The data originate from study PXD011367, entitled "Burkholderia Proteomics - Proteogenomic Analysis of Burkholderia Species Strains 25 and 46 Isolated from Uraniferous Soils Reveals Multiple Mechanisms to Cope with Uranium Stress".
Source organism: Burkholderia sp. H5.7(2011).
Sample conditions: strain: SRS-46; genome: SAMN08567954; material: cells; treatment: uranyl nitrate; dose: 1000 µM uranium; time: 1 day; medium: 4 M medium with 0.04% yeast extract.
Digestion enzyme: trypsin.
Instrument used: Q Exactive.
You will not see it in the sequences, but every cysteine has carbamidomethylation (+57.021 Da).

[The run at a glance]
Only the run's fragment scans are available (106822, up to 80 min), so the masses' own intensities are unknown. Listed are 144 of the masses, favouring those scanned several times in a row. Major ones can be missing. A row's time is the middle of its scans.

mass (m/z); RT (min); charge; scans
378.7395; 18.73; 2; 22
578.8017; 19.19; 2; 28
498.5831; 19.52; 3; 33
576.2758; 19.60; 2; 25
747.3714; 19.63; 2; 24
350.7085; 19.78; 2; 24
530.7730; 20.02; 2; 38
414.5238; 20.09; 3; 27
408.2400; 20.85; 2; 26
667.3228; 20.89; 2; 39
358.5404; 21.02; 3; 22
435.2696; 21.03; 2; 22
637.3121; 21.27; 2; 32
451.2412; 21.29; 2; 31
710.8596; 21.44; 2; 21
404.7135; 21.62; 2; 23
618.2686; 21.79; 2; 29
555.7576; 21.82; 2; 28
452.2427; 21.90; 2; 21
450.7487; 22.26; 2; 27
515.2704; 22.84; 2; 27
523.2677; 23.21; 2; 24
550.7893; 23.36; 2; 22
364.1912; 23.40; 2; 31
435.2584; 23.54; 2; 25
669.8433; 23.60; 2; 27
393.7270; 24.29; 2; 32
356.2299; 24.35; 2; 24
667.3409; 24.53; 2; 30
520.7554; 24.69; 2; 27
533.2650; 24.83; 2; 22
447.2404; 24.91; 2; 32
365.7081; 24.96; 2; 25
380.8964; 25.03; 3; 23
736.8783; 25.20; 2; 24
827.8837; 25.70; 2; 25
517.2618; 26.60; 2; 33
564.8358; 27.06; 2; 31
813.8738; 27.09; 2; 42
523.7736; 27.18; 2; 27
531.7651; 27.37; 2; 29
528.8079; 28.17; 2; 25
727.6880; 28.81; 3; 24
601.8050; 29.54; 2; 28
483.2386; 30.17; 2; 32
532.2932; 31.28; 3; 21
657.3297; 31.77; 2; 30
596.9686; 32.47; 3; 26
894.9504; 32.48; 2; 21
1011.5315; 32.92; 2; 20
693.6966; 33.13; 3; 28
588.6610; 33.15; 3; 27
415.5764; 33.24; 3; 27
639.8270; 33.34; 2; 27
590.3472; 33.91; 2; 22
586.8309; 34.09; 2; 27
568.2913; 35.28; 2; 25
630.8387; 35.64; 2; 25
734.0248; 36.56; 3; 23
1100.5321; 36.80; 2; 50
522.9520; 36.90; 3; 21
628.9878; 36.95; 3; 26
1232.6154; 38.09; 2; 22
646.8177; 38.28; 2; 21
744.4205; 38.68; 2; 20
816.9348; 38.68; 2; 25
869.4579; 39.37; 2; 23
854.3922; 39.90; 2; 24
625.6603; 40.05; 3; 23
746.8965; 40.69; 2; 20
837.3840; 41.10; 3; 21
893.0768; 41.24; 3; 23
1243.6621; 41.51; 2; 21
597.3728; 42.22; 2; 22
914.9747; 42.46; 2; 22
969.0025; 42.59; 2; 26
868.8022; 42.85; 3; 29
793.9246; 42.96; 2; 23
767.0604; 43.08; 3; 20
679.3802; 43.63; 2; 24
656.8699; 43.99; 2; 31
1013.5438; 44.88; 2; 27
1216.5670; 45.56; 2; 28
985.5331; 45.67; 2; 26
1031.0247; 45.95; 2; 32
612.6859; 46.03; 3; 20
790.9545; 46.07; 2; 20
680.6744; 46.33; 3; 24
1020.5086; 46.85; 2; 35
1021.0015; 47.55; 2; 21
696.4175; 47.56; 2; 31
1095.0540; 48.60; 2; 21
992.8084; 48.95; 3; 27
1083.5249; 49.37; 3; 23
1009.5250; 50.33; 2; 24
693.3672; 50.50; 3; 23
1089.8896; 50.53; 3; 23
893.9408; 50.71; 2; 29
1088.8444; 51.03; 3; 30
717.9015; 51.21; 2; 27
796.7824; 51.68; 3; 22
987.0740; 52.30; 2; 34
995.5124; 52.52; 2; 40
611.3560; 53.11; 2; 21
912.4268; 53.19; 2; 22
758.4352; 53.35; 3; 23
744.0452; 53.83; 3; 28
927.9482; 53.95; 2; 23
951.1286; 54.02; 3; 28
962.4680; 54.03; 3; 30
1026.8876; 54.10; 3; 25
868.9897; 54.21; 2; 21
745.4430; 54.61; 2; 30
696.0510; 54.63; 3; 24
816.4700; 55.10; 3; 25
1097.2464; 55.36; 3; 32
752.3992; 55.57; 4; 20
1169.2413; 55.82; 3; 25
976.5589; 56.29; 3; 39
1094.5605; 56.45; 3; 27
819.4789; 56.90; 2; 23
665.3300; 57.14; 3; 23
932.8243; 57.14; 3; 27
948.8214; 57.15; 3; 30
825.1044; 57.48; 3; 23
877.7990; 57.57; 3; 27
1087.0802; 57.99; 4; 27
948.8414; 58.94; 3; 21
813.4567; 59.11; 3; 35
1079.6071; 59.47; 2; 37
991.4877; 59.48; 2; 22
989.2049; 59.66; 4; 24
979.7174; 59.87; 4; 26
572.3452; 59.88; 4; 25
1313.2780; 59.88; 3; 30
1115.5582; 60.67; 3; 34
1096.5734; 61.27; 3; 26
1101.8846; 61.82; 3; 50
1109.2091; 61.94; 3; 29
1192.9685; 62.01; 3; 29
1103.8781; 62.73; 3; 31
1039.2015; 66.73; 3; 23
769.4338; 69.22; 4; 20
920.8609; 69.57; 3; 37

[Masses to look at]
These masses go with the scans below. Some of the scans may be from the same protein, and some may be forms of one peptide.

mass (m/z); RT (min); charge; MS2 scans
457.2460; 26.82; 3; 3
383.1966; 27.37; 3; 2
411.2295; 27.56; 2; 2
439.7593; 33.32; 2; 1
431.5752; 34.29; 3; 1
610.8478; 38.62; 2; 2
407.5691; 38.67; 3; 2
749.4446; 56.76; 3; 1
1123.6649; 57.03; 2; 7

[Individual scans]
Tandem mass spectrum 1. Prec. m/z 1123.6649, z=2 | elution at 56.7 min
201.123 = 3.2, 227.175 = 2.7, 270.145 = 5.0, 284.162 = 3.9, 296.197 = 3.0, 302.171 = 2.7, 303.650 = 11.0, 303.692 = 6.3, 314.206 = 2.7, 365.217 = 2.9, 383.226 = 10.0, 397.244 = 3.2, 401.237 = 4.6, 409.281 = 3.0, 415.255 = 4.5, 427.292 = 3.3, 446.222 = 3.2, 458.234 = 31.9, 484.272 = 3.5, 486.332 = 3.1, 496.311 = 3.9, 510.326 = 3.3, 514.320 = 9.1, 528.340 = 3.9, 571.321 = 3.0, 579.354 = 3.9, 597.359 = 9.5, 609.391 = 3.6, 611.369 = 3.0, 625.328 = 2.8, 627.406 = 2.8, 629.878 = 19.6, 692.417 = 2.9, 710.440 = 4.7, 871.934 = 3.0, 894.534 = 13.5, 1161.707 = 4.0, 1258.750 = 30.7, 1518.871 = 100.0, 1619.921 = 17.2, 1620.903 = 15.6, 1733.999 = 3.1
Assignment: VTSILLTPYPPGIPLLIPGER
Estimated probability: 0.99
Fragment annotation:
201.123: b2
227.175: IL internal
270.145: b3-H2O
284.162: TSI-H2O internal
296.197: SIL-H2O internal
302.171: TSI internal
314.206: SIL internal
365.217: PPGI internal
383.226: b4-H2O
401.237: b4
415.255: TSIL internal
427.292: SILL internal
458.234: y4
496.311: b5-H2O
514.320: b5
571.321: y5
609.391: b6-H2O
627.406: b6
629.878: y12++
710.440: b7-H2O
894.534: y8
1161.707: y11
1258.750: y12
1518.871: y14
1619.921: y15

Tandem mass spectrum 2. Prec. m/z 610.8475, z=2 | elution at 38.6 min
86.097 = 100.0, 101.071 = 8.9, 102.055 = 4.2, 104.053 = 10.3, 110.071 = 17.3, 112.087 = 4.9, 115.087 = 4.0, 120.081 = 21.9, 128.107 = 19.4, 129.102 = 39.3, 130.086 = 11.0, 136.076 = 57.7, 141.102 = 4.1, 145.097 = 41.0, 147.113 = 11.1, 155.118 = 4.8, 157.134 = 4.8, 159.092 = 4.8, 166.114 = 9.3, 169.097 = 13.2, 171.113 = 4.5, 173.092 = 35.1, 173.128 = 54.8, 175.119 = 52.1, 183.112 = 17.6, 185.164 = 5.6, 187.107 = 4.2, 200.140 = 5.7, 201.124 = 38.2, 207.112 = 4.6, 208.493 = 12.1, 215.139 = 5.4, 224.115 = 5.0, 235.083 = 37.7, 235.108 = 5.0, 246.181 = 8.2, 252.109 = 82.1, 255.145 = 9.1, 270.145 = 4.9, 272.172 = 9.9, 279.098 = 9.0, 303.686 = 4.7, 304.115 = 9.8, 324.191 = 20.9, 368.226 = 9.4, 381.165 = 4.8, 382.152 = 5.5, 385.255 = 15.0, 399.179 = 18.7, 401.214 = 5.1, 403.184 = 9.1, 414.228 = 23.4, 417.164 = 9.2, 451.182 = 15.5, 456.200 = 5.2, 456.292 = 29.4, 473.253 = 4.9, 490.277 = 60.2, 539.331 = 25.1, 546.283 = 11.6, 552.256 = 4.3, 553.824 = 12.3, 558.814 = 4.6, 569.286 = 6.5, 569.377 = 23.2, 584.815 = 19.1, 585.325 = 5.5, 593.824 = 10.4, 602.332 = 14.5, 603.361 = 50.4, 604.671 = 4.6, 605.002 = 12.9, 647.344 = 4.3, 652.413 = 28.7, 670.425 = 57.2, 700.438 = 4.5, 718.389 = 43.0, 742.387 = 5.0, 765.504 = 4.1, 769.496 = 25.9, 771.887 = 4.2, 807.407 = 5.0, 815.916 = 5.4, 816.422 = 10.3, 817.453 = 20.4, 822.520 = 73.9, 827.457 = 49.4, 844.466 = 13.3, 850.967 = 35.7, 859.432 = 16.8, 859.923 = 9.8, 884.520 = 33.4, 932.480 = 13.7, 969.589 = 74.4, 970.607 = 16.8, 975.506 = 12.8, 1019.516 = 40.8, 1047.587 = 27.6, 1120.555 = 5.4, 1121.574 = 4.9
Assignment: NHFGIIGPIPR
Estimated probability: 0.99
Fragment annotation:
86.097: imm(L/I)
110.071: imm(H)
112.087: imm(R-NH3)
120.081: imm(F)
175.119: y1
224.115: a2
235.083: b2-NH3
252.109: b2
255.145: y2-NH3
272.172: y2
368.226: y3-NH3
381.165: b3-H2O
382.152: b3-NH3
385.255: y3
399.179: b3
456.200: b4
539.331: y5
552.256: b5-NH3
553.824: y10++
569.286: b5
602.332: parent-NH3++
652.413: y6
765.504: y7
822.520: y8
969.589: y9
Likely interfering peptide: VTSDVDIPAFR, 2+, precursor 610.32. Ions: b2 201.124, b4 403.184, y4 490.277, y5 603.361, y6 718.389, y7 817.453, y8 932.480, y9 1019.516

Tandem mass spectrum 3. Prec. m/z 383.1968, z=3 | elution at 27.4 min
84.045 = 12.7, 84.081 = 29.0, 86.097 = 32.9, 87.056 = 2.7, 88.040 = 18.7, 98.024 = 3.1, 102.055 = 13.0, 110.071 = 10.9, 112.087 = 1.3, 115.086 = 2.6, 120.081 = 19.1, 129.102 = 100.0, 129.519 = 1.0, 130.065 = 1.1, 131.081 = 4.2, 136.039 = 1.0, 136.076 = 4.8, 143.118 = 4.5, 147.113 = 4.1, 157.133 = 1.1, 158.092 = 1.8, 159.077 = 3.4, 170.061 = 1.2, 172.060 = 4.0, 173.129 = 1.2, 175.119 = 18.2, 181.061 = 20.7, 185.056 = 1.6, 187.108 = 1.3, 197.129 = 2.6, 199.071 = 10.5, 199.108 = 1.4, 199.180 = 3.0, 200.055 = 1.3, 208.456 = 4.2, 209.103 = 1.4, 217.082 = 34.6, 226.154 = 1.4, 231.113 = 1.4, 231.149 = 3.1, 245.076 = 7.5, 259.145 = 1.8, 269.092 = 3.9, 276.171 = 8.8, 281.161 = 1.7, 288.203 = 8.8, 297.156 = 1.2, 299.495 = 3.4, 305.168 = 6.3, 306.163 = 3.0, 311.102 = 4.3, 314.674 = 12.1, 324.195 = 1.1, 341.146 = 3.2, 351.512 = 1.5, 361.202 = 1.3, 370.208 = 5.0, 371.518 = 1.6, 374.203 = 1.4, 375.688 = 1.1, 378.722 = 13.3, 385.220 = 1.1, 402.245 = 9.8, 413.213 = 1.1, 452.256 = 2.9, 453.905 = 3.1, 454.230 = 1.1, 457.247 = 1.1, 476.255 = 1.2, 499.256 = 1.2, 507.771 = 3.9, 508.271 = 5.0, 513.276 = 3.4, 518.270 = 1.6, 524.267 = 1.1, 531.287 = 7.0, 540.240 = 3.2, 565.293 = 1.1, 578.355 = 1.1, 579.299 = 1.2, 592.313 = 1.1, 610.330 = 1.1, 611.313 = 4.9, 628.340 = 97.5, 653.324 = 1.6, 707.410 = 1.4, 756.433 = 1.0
Assignment: DEFKPENIR
Estimated probability: 0.99
Fragment annotation:
84.045: imm(E-H2O)
84.081: imm(K-NH3)
86.097: imm(L/I)
87.056: imm(N)
88.040: a1
102.055: imm(E)
112.087: imm(R-NH3)
120.081: imm(F)
158.092: y1-NH3
175.119: y1
217.082: a2
226.154: KP internal
245.076: b2
276.171: FK internal
288.203: y2
306.163: y5-NH3++
314.674: y5++
341.146: PEN internal
370.208: y6-NH3++
378.722: y6++
385.220: y3-NH3
402.245: y3
452.256: y7++
454.230: PENI internal
507.771: y8-H2O++
508.271: y8-H2O++ isotope
513.276: y4-H2O
531.287: y4
610.330: y5-H2O
611.313: y5-NH3
628.340: y5
756.433: y6

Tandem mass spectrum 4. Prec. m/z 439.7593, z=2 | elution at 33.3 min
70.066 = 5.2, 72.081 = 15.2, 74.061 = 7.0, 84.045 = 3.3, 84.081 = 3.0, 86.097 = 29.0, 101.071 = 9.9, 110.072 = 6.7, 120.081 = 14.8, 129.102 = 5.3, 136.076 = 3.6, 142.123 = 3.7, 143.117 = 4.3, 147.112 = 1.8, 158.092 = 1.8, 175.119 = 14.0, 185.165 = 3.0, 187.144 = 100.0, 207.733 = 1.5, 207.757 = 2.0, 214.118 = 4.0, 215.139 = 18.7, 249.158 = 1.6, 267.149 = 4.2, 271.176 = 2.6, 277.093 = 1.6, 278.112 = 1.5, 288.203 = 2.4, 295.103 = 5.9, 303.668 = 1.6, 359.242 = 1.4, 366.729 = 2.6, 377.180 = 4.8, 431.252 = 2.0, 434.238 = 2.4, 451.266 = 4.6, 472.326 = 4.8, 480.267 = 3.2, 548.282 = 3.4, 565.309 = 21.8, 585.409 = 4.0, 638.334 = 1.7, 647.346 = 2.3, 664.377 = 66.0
Assignment: TIVNYLR
Estimated probability: 0.99
Fragment annotation:
72.081: imm(V)
74.061: a1
86.097: imm(L/I)
136.076: imm(Y)
158.092: y1-NH3
175.119: y1
187.144: a2
214.118: VN internal
215.139: b2
271.176: y2-NH3
278.112: NY internal
288.203: y2
377.180: VNY internal
434.238: y3-NH3
451.266: y3
548.282: y4-NH3
565.309: y4
647.346: y5-NH3
664.377: y5

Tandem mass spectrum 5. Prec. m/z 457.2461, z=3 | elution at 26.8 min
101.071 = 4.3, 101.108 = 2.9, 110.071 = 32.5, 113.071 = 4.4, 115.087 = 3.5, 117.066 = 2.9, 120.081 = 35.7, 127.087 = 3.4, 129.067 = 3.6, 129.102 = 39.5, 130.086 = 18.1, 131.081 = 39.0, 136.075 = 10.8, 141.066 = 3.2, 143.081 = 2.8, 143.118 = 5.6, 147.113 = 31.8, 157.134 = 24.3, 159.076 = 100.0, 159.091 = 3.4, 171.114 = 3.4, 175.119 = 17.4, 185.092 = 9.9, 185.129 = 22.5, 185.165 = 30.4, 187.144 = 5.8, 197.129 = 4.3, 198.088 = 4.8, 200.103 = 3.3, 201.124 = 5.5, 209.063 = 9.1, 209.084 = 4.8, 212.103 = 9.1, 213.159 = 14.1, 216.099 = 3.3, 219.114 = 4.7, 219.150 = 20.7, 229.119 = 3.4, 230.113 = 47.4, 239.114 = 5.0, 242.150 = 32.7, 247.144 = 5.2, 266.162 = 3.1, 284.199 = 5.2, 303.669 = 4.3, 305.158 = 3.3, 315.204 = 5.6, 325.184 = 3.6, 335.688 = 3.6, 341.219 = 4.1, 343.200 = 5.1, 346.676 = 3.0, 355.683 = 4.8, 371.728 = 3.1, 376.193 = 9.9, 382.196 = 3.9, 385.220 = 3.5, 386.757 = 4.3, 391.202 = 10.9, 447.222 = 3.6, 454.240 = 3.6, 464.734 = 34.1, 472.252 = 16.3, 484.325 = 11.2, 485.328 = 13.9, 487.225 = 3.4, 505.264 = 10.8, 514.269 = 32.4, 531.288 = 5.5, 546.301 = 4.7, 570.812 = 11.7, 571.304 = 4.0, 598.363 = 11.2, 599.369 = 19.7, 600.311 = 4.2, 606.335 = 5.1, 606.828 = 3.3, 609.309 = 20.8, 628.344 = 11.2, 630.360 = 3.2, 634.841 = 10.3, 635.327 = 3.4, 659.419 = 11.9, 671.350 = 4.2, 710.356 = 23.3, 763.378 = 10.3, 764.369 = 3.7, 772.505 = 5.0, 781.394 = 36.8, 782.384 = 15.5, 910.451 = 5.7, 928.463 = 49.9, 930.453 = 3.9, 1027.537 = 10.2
Assignment: TGALVFATHSTHK
Estimated probability: 0.99
Fragment annotation:
101.071: GA-CO internal
101.108: imm(K)
110.071: imm(H)
120.081: imm(F)
129.067: GA internal
129.102: y1-H2O
130.086: y1-NH3
131.081: a2
141.066: b2-H2O
147.113: y1
157.134: AL-CO internal
159.076: b2
185.129: AL internal
185.165: LV-CO internal
212.103: b3-H2O
213.159: LV internal
219.114: FA internal
219.150: VF-CO internal
230.113: b3
239.114: TH internal
242.150: GAL internal
247.144: VF internal
266.162: y2-H2O
284.199: ALV internal
305.158: y5++
315.204: a4
325.184: b4-H2O
341.219: GALV internal
343.200: b4
346.676: y6-H2O++
355.683: y6++
382.196: y7-H2O++
385.220: y3
391.202: y7++
454.240: y4-H2O
464.734: y8++
472.252: y4
505.264: y9-H2O++
514.269: y9++
570.812: y10++
606.335: y11++
609.309: y5
634.841: y12++
710.356: y6
763.378: y7-H2O
764.369: y7-NH3
781.394: y7
910.451: y8-H2O
928.463: y8
1027.537: y9

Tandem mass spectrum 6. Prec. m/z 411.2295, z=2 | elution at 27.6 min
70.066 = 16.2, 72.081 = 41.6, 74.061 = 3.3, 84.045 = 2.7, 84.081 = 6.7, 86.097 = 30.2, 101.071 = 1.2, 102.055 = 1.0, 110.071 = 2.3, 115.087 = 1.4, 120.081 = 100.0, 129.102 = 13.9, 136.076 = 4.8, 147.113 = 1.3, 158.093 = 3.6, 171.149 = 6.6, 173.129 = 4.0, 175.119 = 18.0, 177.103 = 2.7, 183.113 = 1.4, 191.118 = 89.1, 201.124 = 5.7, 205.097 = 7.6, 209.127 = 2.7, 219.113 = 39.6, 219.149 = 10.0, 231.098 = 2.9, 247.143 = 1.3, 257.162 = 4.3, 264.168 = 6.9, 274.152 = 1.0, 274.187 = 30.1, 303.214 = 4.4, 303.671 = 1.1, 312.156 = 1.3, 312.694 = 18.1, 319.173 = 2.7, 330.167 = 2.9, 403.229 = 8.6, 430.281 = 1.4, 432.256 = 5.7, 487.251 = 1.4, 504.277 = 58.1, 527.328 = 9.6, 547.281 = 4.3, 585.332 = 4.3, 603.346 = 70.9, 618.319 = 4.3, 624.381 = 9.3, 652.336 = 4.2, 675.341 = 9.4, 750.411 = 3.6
Assignment: AFVTEVR
Estimated probability: 0.99
Fragment annotation:
72.081: imm(V)
74.061: imm(T)
84.045: imm(E-H2O)
102.055: imm(E)
120.081: imm(F)
158.093: y1-NH3
173.129: VT-CO internal
175.119: y1
183.113: VT-H2O internal
191.118: a2
201.124: VT internal
219.113: b2
219.149: FV-CO internal
231.098: TE internal
247.143: FV internal
257.162: y2-NH3
274.187: y2
312.156: VTE-H2O internal
330.167: VTE internal
403.229: y3
487.251: y4-NH3
504.277: y4
585.332: y5-H2O
603.346: y5
750.411: y6

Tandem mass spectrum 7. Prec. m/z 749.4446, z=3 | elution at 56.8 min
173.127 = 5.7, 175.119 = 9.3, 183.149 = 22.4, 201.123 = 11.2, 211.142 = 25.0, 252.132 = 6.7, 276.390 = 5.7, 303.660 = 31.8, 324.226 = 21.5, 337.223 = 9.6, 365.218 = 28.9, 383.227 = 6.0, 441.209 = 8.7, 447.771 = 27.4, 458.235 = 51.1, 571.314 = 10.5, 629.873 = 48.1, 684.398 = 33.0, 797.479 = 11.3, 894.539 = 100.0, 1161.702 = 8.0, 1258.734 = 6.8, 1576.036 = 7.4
The same neutral mass as scan 1, in a different charge state and at about the same time. The peaks in common include scan 1's b2, y4, y5, y8, y11, y12 and y12++.
Assignment: VTSILLTPYPPGIPLLIPGER
Estimated probability: 0.90
Fragment annotation:
173.127: a2
175.119: y1
183.149: IP-CO internal
201.123: b2
211.142: IP internal
252.132: PPG internal
324.226: IPL internal
365.218: PPGI internal
383.227: b4-H2O
441.209: y4-NH3
447.771: y8++
458.235: y4
571.314: y5
629.873: y12++
684.398: y6
797.479: y7
894.539: y8
1161.702: y11
1258.734: y12

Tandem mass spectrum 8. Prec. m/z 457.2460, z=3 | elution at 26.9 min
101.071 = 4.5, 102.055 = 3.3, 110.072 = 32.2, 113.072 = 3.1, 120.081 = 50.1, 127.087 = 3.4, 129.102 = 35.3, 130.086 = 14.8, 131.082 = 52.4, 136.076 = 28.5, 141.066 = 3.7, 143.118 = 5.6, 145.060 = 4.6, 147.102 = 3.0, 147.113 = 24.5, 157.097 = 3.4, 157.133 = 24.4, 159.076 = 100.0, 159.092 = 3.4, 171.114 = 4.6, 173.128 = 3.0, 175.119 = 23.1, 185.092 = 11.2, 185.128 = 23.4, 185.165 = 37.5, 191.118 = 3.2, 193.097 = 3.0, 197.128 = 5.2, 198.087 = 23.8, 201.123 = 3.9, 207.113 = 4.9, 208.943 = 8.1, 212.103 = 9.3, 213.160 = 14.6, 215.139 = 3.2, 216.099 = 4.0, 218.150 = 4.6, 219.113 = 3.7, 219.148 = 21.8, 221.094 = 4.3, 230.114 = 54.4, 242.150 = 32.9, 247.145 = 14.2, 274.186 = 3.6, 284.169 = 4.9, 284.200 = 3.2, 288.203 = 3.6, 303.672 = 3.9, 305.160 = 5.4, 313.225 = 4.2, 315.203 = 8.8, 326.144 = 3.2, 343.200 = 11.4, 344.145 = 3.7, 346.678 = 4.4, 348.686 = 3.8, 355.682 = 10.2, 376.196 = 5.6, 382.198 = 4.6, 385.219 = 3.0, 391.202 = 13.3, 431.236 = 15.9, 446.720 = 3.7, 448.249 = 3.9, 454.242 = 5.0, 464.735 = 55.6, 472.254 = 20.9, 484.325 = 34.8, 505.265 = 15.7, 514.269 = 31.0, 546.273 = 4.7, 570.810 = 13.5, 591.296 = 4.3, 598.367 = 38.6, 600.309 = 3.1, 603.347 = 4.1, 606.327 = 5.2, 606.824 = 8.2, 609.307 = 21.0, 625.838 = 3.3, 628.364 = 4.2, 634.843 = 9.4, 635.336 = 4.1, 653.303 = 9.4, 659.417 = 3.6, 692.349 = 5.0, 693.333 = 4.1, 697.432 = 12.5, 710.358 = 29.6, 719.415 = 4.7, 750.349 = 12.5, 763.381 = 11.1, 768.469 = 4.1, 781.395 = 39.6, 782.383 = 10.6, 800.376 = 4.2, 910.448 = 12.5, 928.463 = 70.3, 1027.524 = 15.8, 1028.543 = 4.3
The same precursor as scan 5 and at about the same time. Shared peaks include that scan's y7++, y8, y8++, y9, y9++, y10++, y11++ and y12++.
Assignment: TGALVFATHSTHK
Estimated probability: 0.99
Fragment annotation:
110.072: imm(H)
120.081: imm(F)
129.102: y1-H2O
130.086: y1-NH3
131.082: a2
141.066: b2-H2O
147.113: y1
157.133: AL-CO internal
159.076: b2
185.128: AL internal
185.165: LV-CO internal
191.118: FA-CO internal
212.103: b3-H2O
213.160: LV internal
219.113: FA internal
219.148: VF-CO internal
230.114: b3
242.150: GAL internal
247.145: VF internal
284.169: y2
305.160: y5++
315.203: a4
326.144: THS internal
343.200: b4
346.678: y6-H2O++
355.682: y6++
382.198: y7-H2O++
385.219: y3
391.202: y7++
454.242: y4-H2O
464.735: y8++
472.254: y4
505.265: y9-H2O++
514.269: y9++
570.810: y10++
591.296: y5-H2O
606.327: y11++
609.307: y5
625.838: y12-H2O++
634.843: y12++
692.349: y6-H2O
693.333: y6-NH3
710.358: y6
763.381: y7-H2O
781.395: y7
910.448: y8-H2O
928.463: y8
1027.524: y9
Likely interfering peptide: GSAVNPVLR, 2+, precursor 456.77. Ions: b2 145.060, y1 175.119, b3 216.099, y2 288.203, y4 484.325, y5 598.367, y6 697.432, y7 768.469

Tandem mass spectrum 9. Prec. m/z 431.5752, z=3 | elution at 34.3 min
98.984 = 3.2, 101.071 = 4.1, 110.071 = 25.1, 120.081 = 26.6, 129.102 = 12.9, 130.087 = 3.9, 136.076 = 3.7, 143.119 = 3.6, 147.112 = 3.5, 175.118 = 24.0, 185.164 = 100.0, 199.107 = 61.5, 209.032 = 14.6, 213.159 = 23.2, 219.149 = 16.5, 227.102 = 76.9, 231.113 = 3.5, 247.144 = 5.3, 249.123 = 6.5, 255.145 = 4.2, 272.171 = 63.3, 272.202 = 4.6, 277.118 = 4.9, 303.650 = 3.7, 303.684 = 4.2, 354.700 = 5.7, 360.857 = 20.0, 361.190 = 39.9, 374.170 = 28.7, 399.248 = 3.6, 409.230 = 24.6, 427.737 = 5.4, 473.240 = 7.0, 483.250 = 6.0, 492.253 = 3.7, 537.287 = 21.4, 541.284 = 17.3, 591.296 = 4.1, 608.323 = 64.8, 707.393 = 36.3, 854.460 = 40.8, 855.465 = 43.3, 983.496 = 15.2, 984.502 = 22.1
Assignment: VLPEFVAQHPR
Estimated probability: 0.99
Fragment annotation:
101.071: imm(Q)
110.071: imm(H)
120.081: imm(F)
175.118: y1
185.164: a2
199.107: PE-CO internal
213.159: b2
219.149: FV-CO internal
227.102: PE internal
247.144: FV internal
249.123: EF-CO internal
255.145: y2-NH3
272.171: y2
277.118: EF internal
360.857: y9+++
374.170: PEF internal
409.230: y3
427.737: y7++
473.240: PEFV internal
483.250: y8-H2O++
492.253: y8++
537.287: y4
591.296: y5-NH3
608.323: y5
707.393: y6
854.460: y7
855.465: y7 isotope
983.496: y8

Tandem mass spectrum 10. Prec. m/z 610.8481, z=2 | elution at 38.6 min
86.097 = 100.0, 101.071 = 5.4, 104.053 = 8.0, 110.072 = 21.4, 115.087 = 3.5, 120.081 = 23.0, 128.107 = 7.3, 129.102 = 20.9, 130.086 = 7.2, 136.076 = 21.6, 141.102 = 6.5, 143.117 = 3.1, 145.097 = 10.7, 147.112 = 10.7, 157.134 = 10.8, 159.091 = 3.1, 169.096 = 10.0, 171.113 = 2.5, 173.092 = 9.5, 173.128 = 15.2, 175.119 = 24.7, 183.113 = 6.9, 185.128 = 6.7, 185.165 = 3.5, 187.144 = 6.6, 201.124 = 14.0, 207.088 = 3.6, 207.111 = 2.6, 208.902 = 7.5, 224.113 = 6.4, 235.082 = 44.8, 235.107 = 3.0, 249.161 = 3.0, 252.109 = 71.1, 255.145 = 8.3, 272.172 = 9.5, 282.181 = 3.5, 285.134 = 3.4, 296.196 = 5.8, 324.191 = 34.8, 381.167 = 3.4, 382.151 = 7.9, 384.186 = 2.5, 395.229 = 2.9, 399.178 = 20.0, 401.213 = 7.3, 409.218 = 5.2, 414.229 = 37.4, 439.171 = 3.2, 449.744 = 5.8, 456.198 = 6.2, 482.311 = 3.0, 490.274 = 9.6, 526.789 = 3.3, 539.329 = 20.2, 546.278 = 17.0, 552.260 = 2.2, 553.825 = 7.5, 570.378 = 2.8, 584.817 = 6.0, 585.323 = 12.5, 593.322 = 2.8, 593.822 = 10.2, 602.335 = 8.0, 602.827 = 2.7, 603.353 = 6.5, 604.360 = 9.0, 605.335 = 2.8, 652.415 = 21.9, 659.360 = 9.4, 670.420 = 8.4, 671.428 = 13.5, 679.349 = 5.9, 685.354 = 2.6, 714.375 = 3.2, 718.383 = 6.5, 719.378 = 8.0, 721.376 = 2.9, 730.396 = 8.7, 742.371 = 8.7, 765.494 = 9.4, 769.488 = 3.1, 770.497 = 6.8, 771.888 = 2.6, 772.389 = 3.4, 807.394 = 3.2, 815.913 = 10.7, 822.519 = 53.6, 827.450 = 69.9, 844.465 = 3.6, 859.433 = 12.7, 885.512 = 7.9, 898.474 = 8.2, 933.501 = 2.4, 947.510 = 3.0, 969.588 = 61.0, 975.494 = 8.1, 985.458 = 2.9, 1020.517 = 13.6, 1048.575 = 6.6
The same precursor as scan 2 and at about the same time. Shared peaks include scan 2's y1, y2, y5, y6, y7, y8, y9 and y10++.
Assignment: NHFGIIGPIPR
Estimated probability: 0.99
Fragment annotation:
86.097: imm(L/I)
110.072: imm(H)
120.081: imm(F)
143.117: GI-CO internal
171.113: GI internal
175.119: y1
224.113: a2
235.082: b2-NH3
252.109: b2
255.145: y2-NH3
272.172: y2
285.134: HF internal
381.167: b3-H2O
382.151: b3-NH3
399.178: b3
439.171: b4-NH3
456.198: b4
482.311: y4
539.329: y5
552.260: b5-NH3
553.825: y10++
602.335: parent-NH3++
652.415: y6
721.376: b7-H2O
765.494: y7
822.519: y8
969.588: y9

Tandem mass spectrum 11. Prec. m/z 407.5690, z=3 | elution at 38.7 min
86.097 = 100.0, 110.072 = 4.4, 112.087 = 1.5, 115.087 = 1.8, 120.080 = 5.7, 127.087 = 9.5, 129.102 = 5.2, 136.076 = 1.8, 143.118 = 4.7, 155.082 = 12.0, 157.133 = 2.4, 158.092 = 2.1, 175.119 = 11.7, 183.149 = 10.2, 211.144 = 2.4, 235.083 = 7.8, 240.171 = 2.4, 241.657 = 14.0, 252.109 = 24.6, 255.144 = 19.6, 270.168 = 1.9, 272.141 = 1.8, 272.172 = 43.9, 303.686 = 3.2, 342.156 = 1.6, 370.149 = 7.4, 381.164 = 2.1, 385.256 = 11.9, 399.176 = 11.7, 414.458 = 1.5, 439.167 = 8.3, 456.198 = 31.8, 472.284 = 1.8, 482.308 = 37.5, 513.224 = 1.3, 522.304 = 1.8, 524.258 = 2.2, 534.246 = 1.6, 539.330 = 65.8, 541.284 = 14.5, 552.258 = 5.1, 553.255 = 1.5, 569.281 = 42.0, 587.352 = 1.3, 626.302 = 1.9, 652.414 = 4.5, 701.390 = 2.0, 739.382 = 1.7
Same neutral mass as scan 10, at another charge and at about the same time. Shared peaks include that scan's b2, b3, b4, y1, y2, y4, y5 and y6.
Assignment: NHFGIIGPIPR
Estimated probability: 0.99
Fragment annotation:
86.097: imm(L/I)
110.072: imm(H)
112.087: imm(R-NH3)
120.080: imm(F)
127.087: GP-CO internal
155.082: GP internal
158.092: y1-NH3
175.119: y1
183.149: PI-CO internal
211.144: PI internal
235.083: b2-NH3
241.657: y4++
252.109: b2
255.144: y2-NH3
270.168: y5++
272.172: y2
342.156: HFG internal
381.164: b3-H2O
385.256: y3
399.176: b3
439.167: b4-NH3
456.198: b4
482.308: y4
522.304: y5-NH3
539.330: y5
541.284: a5
552.258: b5-NH3
569.281: b5
652.414: y6
739.382: b7

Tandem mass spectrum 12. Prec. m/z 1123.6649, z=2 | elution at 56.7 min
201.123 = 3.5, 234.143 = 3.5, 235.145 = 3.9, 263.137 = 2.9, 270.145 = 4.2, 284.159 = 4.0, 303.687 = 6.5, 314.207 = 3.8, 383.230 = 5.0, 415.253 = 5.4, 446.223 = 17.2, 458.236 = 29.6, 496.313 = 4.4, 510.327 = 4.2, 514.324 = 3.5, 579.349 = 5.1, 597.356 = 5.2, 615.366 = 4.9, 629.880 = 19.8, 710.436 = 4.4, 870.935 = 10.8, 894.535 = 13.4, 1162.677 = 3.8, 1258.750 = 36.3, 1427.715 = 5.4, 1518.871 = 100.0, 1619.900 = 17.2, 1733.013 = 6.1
Same precursor as scan 1 and at about the same time. Recurring here: that scan's b2, b5, y4, y8, y12, y12++, y14 and y15.
Assignment: VTSILLTPYPPGIPLLIPGER
Estimated probability: 0.90
Fragment annotation:
201.123: b2
270.145: b3-H2O
314.207: SIL internal
383.230: b4-H2O
415.253: TSIL internal
458.236: y4
496.313: b5-H2O
514.324: b5
629.880: y12++
894.535: y8
1258.750: y12
1518.871: y14
1619.900: y15
1733.013: y16

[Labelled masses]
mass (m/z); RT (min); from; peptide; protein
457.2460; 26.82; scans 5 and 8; TGALVFATHSTHK; Lysine decarboxylase (A0A0J5WJ80)
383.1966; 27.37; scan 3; DEFKPENIR; Lysine decarboxylase (A0A0J5WJ80)
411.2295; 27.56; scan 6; AFVTEVR; Lysine decarboxylase (A0A0J5WJ80)
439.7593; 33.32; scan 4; TIVNYLR; Lysine decarboxylase (A0A0J5WJ80)
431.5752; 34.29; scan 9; VLPEFVAQHPR; Lysine decarboxylase (A0A0J5WJ80)
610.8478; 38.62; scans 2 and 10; NHFGIIGPIPR; Lysine decarboxylase (A0A0J5WJ80)
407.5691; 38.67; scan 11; NHFGIIGPIPR; Lysine decarboxylase (A0A0J5WJ80)
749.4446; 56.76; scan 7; VTSILLTPYPPGIPLLIPGER; Lysine decarboxylase (A0A0J5WJ80)
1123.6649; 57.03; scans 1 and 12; VTSILLTPYPPGIPLLIPGER; Lysine decarboxylase (A0A0J5WJ80)

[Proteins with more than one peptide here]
- Scans 1, 2, 3, 4, 5, 6, 7, 8, 9, 10, 11 and 12: 7 peptides of Lysine decarboxylase (VL15_30245, A0A0J5WJ80, Burkholderia cepacia). These scans cover residues 92-98, 294-313, 394-406, 618-628, 692-712 and 716-722 of its 759 residues.